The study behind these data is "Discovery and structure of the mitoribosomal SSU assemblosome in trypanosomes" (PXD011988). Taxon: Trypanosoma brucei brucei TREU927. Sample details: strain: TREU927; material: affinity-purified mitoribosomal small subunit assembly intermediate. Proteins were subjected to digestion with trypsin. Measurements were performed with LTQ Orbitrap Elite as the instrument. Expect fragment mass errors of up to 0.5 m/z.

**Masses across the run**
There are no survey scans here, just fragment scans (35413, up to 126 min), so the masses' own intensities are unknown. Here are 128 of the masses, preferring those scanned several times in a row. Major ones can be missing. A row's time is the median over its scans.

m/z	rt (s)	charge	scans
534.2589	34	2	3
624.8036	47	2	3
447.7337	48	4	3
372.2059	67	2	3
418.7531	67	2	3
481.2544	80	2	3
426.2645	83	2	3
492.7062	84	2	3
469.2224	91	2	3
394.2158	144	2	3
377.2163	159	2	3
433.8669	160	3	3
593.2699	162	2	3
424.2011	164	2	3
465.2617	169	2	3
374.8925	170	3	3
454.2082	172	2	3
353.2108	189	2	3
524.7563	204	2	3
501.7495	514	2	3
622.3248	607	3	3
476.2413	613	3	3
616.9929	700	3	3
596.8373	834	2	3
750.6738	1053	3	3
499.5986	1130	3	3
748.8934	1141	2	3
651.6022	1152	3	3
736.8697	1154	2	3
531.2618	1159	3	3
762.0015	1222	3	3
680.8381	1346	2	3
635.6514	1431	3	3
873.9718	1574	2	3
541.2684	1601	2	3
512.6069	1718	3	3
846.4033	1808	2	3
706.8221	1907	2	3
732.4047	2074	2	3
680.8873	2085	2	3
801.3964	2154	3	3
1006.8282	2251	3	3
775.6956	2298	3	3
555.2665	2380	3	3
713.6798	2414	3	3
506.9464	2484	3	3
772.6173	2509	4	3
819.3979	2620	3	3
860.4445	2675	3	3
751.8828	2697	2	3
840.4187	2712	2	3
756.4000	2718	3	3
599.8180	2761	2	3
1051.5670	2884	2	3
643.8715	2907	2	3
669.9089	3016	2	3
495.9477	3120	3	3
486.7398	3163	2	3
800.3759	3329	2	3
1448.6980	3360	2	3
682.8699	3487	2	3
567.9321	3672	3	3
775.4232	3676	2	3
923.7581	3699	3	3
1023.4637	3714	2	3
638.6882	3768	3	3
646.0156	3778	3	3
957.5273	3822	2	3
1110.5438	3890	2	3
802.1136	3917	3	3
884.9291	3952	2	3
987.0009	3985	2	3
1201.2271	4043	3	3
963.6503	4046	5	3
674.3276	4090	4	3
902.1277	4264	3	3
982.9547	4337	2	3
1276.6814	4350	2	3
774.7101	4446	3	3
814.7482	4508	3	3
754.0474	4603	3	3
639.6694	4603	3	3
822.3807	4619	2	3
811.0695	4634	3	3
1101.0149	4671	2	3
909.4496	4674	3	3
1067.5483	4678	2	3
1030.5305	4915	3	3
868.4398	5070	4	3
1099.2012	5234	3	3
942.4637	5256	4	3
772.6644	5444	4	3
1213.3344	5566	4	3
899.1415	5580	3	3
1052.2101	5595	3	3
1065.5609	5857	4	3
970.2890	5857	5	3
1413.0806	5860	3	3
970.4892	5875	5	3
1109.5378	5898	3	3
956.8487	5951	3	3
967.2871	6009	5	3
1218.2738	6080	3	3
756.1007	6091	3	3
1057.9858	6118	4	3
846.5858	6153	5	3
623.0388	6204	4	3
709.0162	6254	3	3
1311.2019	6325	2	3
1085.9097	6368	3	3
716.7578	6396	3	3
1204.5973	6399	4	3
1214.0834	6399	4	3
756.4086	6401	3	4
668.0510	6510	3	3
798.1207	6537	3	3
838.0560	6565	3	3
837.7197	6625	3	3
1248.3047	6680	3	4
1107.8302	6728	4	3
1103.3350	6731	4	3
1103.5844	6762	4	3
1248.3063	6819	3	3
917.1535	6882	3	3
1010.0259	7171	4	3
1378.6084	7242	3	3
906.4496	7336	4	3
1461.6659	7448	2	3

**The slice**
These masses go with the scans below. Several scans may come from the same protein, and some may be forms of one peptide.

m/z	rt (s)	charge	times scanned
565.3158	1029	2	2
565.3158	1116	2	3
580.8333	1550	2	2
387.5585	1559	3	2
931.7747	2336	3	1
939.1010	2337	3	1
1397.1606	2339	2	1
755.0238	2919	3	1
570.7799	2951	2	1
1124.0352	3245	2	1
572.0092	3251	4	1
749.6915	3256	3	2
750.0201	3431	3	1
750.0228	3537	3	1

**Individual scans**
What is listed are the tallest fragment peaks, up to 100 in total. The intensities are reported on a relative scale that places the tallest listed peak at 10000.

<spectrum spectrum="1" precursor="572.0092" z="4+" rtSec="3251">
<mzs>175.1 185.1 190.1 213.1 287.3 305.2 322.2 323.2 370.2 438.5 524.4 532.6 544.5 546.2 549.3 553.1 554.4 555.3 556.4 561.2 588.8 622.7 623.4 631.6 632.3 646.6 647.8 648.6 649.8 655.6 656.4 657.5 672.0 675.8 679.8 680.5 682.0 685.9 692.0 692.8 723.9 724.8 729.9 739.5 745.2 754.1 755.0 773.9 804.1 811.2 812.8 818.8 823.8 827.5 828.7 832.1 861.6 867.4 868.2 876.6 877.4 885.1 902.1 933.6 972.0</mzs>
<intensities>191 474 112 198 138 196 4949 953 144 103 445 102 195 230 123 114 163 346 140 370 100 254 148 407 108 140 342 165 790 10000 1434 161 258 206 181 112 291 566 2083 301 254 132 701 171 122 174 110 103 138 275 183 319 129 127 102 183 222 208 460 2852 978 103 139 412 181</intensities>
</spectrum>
Annotation:
322.2  y2
524.4  y4
692.0  y16^3+
185.1  a2
Assignment: VIMNENYSRPSFWVSDFR and a calcium ion in place of two protons (+37.947 Da), position not fixed by the fragments
Probability: 90%
From: Uncharacterized protein (Tb11.01.0500, Q384L5)

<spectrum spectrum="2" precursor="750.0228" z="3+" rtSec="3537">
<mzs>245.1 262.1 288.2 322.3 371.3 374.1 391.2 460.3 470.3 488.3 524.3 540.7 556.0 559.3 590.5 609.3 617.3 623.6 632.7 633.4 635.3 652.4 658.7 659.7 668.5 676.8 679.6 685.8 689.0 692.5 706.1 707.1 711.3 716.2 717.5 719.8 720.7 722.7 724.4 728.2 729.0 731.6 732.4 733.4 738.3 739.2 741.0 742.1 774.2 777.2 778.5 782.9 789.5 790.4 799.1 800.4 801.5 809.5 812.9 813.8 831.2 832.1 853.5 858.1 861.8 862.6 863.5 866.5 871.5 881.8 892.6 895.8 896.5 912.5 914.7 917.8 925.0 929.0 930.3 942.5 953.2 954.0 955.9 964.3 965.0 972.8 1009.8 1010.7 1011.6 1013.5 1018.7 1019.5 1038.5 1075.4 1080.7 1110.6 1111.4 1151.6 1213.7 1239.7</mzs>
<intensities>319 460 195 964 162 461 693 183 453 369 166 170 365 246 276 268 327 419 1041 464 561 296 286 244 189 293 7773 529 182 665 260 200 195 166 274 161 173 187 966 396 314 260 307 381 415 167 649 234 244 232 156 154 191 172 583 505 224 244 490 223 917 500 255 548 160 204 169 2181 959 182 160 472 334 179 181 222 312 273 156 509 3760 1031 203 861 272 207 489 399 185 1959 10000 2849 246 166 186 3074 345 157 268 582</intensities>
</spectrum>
Annotation:
322.3  y2
809.5  y6
692.5  y11^2+
831.2  y13^2+
953.2  y15^2+
1018.7  y16^2+
679.6  y16^3+
964.3  b16^2+
Assignment: VIMNEN(deam)YSRPSFWVSDFR
Probability: 65%
Runners-up: VIMN(deam)ENYSRPSFWVSDFR, 25%
From: Uncharacterized protein (Tb11.01.0500, Q384L5)

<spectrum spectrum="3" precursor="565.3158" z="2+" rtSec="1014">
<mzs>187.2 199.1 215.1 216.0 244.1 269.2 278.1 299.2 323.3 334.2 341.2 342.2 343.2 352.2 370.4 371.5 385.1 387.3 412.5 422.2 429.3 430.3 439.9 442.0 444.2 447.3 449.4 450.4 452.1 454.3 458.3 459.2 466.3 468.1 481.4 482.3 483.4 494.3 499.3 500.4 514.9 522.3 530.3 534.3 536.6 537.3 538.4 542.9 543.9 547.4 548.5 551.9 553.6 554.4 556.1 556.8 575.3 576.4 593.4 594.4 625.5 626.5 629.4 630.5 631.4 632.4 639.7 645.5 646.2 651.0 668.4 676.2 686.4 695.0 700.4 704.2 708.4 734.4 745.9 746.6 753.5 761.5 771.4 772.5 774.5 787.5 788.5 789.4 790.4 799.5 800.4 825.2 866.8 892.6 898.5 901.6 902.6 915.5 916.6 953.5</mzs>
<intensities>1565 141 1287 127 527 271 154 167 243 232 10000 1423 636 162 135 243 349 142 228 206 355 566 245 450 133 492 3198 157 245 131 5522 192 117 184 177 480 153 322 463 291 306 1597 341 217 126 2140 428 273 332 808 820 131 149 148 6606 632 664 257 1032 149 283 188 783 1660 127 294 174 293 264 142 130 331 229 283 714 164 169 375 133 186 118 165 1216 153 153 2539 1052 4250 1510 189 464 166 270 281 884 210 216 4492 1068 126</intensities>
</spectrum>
Annotation:
244.1  y2
341.2  y3
537.3  y5
269.2  y5^2+
700.4  y6
787.5  y7
915.5  y8
458.3  y8^2+
215.1  b2
430.3  b4
593.4  b5
789.4  b7
323.3  y3-18
898.5  y8-17
449.4  y8-18^2+
575.3  b5-18
771.4  b7-18
187.2  a2
556.1  parent-18^2+
538.4  y5 isotope
594.4  b5 isotope
772.5  b7-18 isotope
788.5  y7 isotope
790.4  b7 isotope
916.6  y8 isotope
Assignment: TLQSYPVPPK
Probability: 99%
From: Uncharacterized protein (Tb11.01.0500, Q384L5)

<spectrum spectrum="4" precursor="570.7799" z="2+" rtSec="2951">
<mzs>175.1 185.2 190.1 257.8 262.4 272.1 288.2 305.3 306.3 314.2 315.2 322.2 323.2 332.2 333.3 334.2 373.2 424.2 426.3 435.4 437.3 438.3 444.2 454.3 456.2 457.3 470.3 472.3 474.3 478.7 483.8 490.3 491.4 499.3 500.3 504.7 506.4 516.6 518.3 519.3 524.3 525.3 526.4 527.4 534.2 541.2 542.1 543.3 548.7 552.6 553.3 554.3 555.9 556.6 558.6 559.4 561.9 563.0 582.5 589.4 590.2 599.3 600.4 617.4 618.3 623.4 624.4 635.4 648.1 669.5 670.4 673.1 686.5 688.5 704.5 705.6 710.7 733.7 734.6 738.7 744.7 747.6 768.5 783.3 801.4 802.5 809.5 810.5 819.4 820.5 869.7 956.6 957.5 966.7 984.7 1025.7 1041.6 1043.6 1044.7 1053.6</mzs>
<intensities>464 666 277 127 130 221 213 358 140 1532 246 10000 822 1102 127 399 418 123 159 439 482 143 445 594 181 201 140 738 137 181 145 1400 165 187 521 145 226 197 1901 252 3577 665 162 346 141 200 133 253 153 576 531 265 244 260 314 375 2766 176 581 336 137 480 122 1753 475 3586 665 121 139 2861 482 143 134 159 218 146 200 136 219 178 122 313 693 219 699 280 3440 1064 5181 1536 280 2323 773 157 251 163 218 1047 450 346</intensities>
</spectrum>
Annotation:
175.1  y1
322.2  y2
437.3  y3
524.3  y4
623.4  y5
809.5  y6
956.6  y7
1043.6  y8
185.2  b2
332.2  b3
518.3  b4
617.4  b5
704.5  b6
819.4  b7
305.3  y2-17
506.4  y4-18
314.2  b3-18
500.3  b4-18
599.3  b5-18
801.4  b7-18
490.3  a4
589.4  a5
561.9  parent-18^2+
438.3  y3 isotope
519.3  b4 isotope
525.3  y4 isotope
600.4  b5-18 isotope
618.3  b5 isotope
624.4  y5 isotope
802.5  b7-18 isotope
810.5  y6 isotope
820.5  b7 isotope
957.5  y7 isotope
1044.7  y8 isotope
Assignment: PSFWVSDFR
Probability: 99%
From: Uncharacterized protein (Tb11.01.0500, Q384L5)

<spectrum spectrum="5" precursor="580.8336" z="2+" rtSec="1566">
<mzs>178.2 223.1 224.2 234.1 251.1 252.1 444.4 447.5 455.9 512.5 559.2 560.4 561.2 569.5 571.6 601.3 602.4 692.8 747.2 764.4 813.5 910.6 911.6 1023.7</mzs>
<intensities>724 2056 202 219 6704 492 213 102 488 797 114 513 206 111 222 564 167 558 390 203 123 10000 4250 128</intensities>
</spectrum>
Annotation:
601.3  y5
813.5  y7
910.6  y8
455.9  y8^2+
1023.7  y9
512.5  y9^2+
251.1  b2
560.4  b5
234.1  b2-17
223.1  a2
602.4  y5 isotope
911.6  y8 isotope
Assignment: HLPVLPMTPR
Probability: 99%
From: Uncharacterized protein (Tb11.01.0500, Q384L5)

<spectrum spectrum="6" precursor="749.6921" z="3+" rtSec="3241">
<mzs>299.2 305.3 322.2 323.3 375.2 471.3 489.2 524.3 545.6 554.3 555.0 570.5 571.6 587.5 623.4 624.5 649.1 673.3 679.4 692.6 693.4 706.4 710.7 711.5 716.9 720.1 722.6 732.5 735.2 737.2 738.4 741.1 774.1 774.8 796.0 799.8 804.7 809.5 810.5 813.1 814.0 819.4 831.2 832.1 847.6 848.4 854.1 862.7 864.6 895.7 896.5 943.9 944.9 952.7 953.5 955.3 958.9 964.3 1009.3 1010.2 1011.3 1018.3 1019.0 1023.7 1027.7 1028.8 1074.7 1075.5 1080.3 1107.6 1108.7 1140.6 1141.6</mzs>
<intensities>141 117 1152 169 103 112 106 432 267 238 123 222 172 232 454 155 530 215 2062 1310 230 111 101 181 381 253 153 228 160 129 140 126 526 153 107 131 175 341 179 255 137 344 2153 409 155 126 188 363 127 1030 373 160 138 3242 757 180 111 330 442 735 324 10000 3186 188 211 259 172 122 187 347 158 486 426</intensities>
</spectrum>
Compared with scan 1, the neutral mass is about 37.95 Da lighter. Recurring here: that scan's y2 and y4. Moved by the same mass, divided by the ion's charge: that scan's y16^3+ to 679.4.
Annotation:
322.2  y2
524.3  y4
623.4  y5
809.5  y6
1140.6  y9
649.1  y10^2+
692.6  y11^2+
774.1  y12^2+
831.2  y13^2+
895.7  y14^2+
952.7  y15^2+
1018.3  y16^2+
679.4  y16^3+
587.5  b5
1107.6  b9
720.1  b12^2+
813.1  b13^2+
862.7  b14^2+
624.5  y5 isotope
810.5  y6 isotope
1108.7  b9 isotope
1141.6  y9 isotope
Assignment: VIMNENYSRPSFWVSDFR
Probability: 99%
From: Uncharacterized protein (Tb11.01.0500, Q384L5)

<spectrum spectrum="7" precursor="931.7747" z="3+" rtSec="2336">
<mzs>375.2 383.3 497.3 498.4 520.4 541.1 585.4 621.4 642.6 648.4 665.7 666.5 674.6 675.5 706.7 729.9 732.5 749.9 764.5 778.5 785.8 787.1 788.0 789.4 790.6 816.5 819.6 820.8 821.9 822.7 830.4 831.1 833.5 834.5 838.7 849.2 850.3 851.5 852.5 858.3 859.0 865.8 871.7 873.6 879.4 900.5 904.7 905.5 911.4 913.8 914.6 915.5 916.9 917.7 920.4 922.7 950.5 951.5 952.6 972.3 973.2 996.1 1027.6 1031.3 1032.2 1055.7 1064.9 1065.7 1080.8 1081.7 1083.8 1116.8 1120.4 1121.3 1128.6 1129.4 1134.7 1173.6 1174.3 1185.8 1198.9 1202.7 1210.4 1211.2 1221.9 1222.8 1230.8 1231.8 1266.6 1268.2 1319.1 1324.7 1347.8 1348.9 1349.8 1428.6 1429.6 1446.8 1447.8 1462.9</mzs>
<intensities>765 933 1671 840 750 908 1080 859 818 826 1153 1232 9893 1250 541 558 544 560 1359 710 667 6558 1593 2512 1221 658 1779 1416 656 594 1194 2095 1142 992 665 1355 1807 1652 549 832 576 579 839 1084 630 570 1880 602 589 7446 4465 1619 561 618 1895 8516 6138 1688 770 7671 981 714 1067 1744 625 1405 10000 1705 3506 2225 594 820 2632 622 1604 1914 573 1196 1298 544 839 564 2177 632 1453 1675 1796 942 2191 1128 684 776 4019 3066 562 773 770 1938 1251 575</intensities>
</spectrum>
Annotation:
383.3  y3
498.4  y4
585.4  y5
732.5  y6
789.4  y7
917.7  y8
1080.8  y9
541.1  y9^2+
1347.8  y12
674.6  y12^2+
787.1  y14^2+
830.4  y15^2+
922.7  y17^2+
972.3  y18^2+
1064.9  y20^2+
1128.6  y21^2+
1210.4  y22^2+
375.2  b4
666.5  b6
950.5  b9
1134.7  b11
1446.8  b14
900.5  y8-17
913.8  y17-18^2+
1055.7  y20-18^2+
520.4  b5-18
648.4  b6-18
833.5  b8-18
790.6  y7 isotope
951.5  b9 isotope
1081.7  y9 isotope
1348.9  y12 isotope
1447.8  b14 isotope
Assignment: TGTDYQGQVPSSPQPGLYQGFSDVHK
Probability: 99%
From: Uncharacterized protein (Tb11.01.0500, Q384L5)

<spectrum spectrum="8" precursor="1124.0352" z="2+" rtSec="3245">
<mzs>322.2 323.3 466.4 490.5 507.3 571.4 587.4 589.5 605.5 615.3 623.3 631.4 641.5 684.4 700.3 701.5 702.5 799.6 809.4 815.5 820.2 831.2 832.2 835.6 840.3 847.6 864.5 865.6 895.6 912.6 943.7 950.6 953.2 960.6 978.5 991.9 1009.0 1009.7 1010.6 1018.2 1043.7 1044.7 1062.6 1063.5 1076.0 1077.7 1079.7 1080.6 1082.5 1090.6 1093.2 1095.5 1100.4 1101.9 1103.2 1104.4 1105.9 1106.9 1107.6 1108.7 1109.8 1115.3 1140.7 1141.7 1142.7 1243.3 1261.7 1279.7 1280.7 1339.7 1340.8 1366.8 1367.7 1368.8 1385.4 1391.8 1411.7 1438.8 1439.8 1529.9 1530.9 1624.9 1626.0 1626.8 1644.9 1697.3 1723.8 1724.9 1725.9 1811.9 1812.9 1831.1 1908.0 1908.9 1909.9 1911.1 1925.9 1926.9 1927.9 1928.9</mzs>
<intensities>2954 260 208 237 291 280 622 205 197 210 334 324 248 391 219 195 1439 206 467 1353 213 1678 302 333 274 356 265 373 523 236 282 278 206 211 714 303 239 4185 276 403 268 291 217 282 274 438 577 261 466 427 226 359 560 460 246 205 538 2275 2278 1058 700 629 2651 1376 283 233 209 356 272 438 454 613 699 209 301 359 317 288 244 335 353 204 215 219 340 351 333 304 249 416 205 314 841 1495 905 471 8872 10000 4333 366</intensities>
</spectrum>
Same neutral mass as scan 6, in a different charge state and at about the same time. Recurring here: scan 6's b5, b9, y2, y5, y6, y9, y13^2+ and y14^2+.
Annotation:
322.2  y2
623.3  y5
809.4  y6
1043.7  y8
1140.7  y9
831.2  y13^2+
895.6  y14^2+
587.4  b5
864.5  b7
1107.6  b9
1438.8  b12
1624.9  b13
1723.8  b14
1925.9  b16
507.3  y4-17
605.5  y5-18
1279.7  y10-17
1366.8  y11-17
684.4  b6-17
847.6  b7-17
1090.6  b9-17
1908.0  b16-18
1908.9  b16-17
1108.7  b9 isotope
1141.7  y9 isotope
1280.7  y10-17 isotope
1439.8  b12 isotope
1626.0  b13 isotope
1724.9  b14 isotope
1909.9  b16-17 isotope
1926.9  b16 isotope
Assignment: VIMNENYSRPSFWVSDFR
Probability: 99%
From: Uncharacterized protein (Tb11.01.0500, Q384L5)

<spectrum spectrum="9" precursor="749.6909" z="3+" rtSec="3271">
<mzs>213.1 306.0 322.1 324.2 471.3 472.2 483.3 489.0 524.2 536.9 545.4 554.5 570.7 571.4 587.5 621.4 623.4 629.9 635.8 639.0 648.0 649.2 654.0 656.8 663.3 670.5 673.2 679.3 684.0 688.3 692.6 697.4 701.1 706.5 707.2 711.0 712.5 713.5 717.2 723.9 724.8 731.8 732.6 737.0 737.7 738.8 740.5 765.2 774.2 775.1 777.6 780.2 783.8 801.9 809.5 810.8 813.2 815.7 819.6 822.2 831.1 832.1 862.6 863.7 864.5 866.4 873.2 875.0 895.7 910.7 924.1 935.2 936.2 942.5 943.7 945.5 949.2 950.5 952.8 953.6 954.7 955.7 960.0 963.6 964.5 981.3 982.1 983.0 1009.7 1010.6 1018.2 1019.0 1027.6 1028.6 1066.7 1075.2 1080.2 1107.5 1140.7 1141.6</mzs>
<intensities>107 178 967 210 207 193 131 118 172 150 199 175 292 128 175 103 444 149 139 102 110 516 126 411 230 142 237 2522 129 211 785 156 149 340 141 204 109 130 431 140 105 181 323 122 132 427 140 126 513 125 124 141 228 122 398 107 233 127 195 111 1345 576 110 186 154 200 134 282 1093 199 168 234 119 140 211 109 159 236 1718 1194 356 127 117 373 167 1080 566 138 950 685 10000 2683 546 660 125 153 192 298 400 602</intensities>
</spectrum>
Same precursor as scan 6 and at about the same time. The peaks in common include that scan's y10^2+, y11^2+, y12^2+, y13^2+, y14^2+, y15^2+, y16^2+ and y16^3+.
Annotation:
322.1  y2
623.4  y5
809.5  y6
1140.7  y9
649.2  y10^2+
692.6  y11^2+
774.2  y12^2+
831.1  y13^2+
895.7  y14^2+
952.8  y15^2+
1018.2  y16^2+
679.3  y16^3+
1107.5  b9
813.2  b13^2+
963.6  b16^2+
Assignment: VIMNENYSRPSFWVSDFR
Probability: 99%
From: Uncharacterized protein (Tb11.01.0500, Q384L5)

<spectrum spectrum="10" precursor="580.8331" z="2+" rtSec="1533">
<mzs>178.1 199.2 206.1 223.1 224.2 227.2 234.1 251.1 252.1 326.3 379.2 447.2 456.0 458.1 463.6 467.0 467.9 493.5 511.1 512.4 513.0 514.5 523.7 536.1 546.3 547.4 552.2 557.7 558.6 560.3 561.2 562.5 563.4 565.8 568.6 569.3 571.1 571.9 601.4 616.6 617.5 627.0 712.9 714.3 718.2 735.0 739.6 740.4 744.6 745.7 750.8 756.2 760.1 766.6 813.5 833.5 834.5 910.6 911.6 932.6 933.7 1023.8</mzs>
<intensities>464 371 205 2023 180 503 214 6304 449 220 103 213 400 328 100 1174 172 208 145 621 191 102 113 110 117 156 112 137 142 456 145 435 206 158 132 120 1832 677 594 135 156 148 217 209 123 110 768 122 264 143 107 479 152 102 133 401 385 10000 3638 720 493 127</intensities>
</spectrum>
Same precursor as scan 5. Shared peaks include that scan's b2, b5, y5, y8, y8^2+ and y9^2+.
Annotation:
601.4  y5
910.6  y8
456.0  y8^2+
512.4  y9^2+
251.1  b2
447.2  b4
560.3  b5
223.1  a2
561.2  b5 isotope
911.6  y8 isotope
Assignment: HLPVLPMTPR
Probability: 99%
From: Uncharacterized protein (Tb11.01.0500, Q384L5)

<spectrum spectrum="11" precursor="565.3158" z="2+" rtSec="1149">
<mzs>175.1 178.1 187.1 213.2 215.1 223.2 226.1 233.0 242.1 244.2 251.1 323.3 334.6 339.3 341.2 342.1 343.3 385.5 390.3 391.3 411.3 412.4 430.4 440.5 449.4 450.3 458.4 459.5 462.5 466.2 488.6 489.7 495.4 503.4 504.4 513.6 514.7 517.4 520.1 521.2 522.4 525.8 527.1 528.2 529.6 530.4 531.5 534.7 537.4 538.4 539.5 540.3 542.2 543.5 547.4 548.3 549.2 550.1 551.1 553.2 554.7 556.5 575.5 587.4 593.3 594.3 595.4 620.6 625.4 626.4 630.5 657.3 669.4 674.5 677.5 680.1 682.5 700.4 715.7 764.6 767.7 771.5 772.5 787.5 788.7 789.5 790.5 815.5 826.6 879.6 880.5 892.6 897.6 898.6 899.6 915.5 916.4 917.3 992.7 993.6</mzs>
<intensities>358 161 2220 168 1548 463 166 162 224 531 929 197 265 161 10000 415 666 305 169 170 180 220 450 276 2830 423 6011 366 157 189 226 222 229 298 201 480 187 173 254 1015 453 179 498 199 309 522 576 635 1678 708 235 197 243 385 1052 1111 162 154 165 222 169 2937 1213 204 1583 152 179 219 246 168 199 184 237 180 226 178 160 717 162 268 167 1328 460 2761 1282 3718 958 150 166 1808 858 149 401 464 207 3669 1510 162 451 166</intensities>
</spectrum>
Same precursor as scan 3, but 2 min later. The peaks in common include that scan's b7, y2, y3, y5, y6, y7, y8 and y8^2+.
Annotation:
244.2  y2
341.2  y3
537.4  y5
700.4  y6
787.5  y7
915.5  y8
458.4  y8^2+
215.1  b2
343.3  b3
430.4  b4
593.3  b5
789.5  b7
897.6  y8-18
449.4  y8-18^2+
771.5  b7-18
187.1  a2
556.5  parent-18^2+
538.4  y5 isotope
594.3  b5 isotope
790.5  b7 isotope
916.4  y8 isotope
Assignment: TLQSYPVPPK
Probability: 99%
From: Uncharacterized protein (Tb11.01.0500, Q384L5)

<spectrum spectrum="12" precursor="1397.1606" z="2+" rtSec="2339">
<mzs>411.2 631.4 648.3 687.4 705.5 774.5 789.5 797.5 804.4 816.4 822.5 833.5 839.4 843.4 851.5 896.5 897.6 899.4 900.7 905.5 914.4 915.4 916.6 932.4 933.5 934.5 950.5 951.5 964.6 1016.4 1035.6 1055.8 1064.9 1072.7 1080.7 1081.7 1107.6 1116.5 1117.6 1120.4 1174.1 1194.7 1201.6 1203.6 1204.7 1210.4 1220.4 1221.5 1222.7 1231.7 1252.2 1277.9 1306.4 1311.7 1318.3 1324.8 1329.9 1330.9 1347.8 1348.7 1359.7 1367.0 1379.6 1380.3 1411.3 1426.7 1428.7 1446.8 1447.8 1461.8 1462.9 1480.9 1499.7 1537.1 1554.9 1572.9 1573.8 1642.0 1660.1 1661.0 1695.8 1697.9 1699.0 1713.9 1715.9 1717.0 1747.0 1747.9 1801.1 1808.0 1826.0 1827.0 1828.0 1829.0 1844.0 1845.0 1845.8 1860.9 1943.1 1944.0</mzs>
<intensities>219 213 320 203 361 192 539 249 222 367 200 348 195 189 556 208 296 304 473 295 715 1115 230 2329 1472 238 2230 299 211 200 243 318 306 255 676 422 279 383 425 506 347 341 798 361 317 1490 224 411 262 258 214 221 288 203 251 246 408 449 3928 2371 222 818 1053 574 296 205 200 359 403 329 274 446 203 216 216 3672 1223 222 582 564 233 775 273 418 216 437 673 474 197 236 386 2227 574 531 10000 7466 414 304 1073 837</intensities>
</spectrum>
The same neutral mass as scan 7, at another charge and at about the same time. Recurring here: scan 7's b9, b14, y7, y9, y12 and y22^2+.
Annotation:
789.5  y7
1080.7  y9
1347.8  y12
1572.9  y14
1747.0  y16
1844.0  y17
1943.1  y18
1210.4  y22^2+
1318.3  y24^2+
851.5  b8
950.5  b9
1446.8  b14
1713.9  b17
1554.9  y14-18
1826.0  y17-18
1827.0  y17-17
705.5  b7-18
833.5  b8-18
932.4  b9-18
1117.6  b11-17
1203.6  b12-18
1428.7  b14-18
1695.8  b17-18
951.5  b9 isotope
1081.7  y9 isotope
1348.7  y12 isotope
1447.8  b14 isotope
1573.8  y14 isotope
1747.9  y16 isotope
1828.0  y17-17 isotope
1845.0  y17 isotope
1944.0  y18 isotope
Assignment: TGTDYQGQVPSSPQPGLYQGFSDVHK
Probability: 90%
From: Uncharacterized protein (Tb11.01.0500, Q384L5)

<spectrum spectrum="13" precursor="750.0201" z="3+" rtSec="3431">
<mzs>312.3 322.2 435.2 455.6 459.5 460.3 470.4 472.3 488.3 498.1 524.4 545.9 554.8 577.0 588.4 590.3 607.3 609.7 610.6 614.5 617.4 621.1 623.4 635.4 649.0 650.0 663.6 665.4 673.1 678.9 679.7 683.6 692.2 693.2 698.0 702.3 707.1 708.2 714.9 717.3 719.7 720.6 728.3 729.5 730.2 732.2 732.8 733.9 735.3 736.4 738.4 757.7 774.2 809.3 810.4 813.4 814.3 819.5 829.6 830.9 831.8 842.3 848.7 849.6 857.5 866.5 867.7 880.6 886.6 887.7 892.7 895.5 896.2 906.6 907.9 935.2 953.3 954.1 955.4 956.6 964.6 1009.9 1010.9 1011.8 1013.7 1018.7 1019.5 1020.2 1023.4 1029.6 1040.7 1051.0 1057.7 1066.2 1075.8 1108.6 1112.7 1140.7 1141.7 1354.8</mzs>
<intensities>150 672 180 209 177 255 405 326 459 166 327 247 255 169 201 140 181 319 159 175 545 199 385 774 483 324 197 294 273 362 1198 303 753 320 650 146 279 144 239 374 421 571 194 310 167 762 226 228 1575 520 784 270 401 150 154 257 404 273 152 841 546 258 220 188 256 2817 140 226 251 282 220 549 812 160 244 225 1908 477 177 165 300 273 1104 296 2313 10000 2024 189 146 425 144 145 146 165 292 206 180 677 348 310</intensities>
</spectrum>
Against scan 8, the neutral mass is about 0.98 Da heavier. The peaks in common include scan 8's y2, y5, y13^2+ and y14^2+.
Annotation:
322.2  y2
524.4  y4
623.4  y5
649.0  y10^2+
830.9  y13^2+
895.5  y14^2+
953.3  y15^2+
1018.7  y16^2+
679.7  y16^3+
588.4  b5
1108.6  b9
813.4  b13^2+
Assignment: VIMN(deam)ENYSRPSFWVSDFR
Probability: 95%
From: Uncharacterized protein (Tb11.01.0500, Q384L5)

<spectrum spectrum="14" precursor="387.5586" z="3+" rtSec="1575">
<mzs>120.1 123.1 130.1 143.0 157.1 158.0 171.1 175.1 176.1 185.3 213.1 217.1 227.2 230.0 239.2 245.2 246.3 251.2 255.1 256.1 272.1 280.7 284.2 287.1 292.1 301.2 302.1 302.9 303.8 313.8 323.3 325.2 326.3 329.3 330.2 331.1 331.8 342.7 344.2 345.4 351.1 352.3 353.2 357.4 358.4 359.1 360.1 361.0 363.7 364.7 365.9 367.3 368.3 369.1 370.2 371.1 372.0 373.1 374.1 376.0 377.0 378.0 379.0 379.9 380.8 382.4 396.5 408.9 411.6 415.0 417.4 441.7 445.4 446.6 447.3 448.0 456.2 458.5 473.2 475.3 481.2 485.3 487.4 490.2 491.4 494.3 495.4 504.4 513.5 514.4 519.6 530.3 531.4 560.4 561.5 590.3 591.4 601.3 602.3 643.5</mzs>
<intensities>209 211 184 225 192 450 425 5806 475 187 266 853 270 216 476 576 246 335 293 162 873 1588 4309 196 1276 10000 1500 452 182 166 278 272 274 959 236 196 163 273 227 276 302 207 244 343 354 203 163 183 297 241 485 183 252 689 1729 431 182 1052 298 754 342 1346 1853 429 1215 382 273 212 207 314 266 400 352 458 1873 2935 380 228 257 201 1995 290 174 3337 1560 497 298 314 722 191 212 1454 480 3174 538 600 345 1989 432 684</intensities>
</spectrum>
Same neutral mass as scan 5, at another charge and at about the same time. Recurring here: that scan's b2, b5 and y5.
Annotation:
175.1  y1
272.1  y2
373.1  y3
601.3  y5
301.2  y5^2+
251.2  b2
447.3  b4
560.4  b5
280.7  b5^2+
329.3  b6^2+
292.1  y5-18^2+
374.1  y3 isotope
561.5  b5 isotope
602.3  y5 isotope
Assignment: HLPVLPMTPR
Probability: 99%
From: Uncharacterized protein (Tb11.01.0500, Q384L5)

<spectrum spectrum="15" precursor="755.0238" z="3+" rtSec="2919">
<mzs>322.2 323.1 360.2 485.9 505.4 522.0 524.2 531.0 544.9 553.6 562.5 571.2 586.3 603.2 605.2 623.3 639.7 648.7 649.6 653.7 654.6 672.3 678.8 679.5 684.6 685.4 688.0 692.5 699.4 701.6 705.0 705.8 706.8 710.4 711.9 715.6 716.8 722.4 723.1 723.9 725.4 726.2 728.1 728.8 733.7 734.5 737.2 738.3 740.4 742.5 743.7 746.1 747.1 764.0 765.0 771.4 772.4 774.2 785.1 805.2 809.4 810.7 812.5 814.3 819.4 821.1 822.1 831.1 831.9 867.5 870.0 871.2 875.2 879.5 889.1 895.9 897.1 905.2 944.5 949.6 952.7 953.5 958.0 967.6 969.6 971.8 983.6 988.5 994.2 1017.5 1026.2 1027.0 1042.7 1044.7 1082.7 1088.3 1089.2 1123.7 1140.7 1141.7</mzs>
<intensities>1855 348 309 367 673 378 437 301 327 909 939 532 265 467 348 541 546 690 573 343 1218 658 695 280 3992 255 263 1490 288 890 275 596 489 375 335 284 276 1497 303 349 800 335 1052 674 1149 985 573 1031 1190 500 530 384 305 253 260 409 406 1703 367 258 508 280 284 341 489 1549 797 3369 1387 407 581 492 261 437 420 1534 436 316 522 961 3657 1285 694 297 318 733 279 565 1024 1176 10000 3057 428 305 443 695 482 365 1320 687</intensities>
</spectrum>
Against scan 8, the neutral mass is about 15.99 Da heavier. Shared peaks include scan 8's y2, y5, y6, y9, y13^2+ and y14^2+. Moved by the same mass: scan 8's b5 to 603.2.
Annotation:
322.2  y2
524.2  y4
623.3  y5
809.4  y6
1140.7  y9
692.5  y11^2+
774.2  y12^2+
831.1  y13^2+
895.9  y14^2+
952.7  y15^2+
1026.2  y16^2+
684.6  y16^3+
722.4  y17^3+
360.2  b3
603.2  b5
967.6  b8
562.5  b9^2+
654.6  b11^2+
728.1  b12^2+
821.1  b13^2+
1141.7  y9 isotope
Assignment: VIM(ox)NENYSRPSFWVSDFR
Probability: 99%
From: Uncharacterized protein (Tb11.01.0500, Q384L5)

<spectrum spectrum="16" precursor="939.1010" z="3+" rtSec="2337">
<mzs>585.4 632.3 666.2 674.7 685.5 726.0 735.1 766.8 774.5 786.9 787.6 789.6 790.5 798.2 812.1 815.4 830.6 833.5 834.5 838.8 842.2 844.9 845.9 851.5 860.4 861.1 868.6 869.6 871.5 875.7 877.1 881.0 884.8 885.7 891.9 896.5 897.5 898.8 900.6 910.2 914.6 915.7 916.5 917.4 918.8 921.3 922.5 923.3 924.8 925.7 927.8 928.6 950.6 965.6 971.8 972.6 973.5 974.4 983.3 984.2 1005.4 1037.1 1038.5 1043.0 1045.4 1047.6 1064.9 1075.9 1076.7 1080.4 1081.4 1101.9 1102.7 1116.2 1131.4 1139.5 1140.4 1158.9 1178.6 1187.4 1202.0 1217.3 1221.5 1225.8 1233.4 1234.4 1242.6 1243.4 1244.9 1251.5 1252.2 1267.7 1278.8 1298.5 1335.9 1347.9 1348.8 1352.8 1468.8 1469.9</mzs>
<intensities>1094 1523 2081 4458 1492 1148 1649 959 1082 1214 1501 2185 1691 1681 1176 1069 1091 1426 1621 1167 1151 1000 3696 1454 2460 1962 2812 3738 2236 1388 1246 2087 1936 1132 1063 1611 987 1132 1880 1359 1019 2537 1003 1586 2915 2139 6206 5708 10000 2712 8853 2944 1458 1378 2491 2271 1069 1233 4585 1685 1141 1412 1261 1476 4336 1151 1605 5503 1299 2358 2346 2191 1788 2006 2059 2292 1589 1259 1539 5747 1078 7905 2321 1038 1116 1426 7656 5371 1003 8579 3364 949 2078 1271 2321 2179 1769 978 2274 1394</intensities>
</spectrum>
Annotation: -
Assignment: no reliable match

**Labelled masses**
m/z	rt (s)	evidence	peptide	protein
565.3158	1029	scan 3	TLQSYPVPPK	Uncharacterized protein (Q384L5)
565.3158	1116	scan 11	TLQSYPVPPK	Uncharacterized protein (Q384L5)
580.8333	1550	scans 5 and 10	HLPVLPMTPR	Uncharacterized protein (Q384L5)
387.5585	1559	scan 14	HLPVLPMTPR	Uncharacterized protein (Q384L5)
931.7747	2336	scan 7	TGTDYQGQVPSSPQPGLYQGFSDVHK	Uncharacterized protein (Q384L5)
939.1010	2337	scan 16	unknown	-
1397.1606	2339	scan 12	TGTDYQGQVPSSPQPGLYQGFSDVHK	Uncharacterized protein (Q384L5)
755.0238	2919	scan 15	VIM(ox)NENYSRPSFWVSDFR	Uncharacterized protein (Q384L5)
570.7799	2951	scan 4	PSFWVSDFR	Uncharacterized protein (Q384L5)
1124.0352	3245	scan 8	VIMNENYSRPSFWVSDFR	Uncharacterized protein (Q384L5)
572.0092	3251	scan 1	VIMNENYSRPSFWVSDFR plus a calcium ion in place of two protons (+37.947 Da), site not determined	Uncharacterized protein (Q384L5)
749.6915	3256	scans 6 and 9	VIMNENYSRPSFWVSDFR	Uncharacterized protein (Q384L5)
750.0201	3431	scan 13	VIMN(deam)ENYSRPSFWVSDFR	Uncharacterized protein (Q384L5)
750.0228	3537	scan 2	VIMNEN(deam)YSRPSFWVSDFR (site uncertain)	Uncharacterized protein (Q384L5)

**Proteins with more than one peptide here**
- Scans 1, 2, 3, 4, 5, 6, 7, 8, 9, 10, 11, 12, 13, 14 and 15: 5 peptides of Uncharacterized protein (Tb11.01.0500, Q384L5). These scans cover residues 12-21, 44-61, 68-93 and 107-116 of its 185 residues.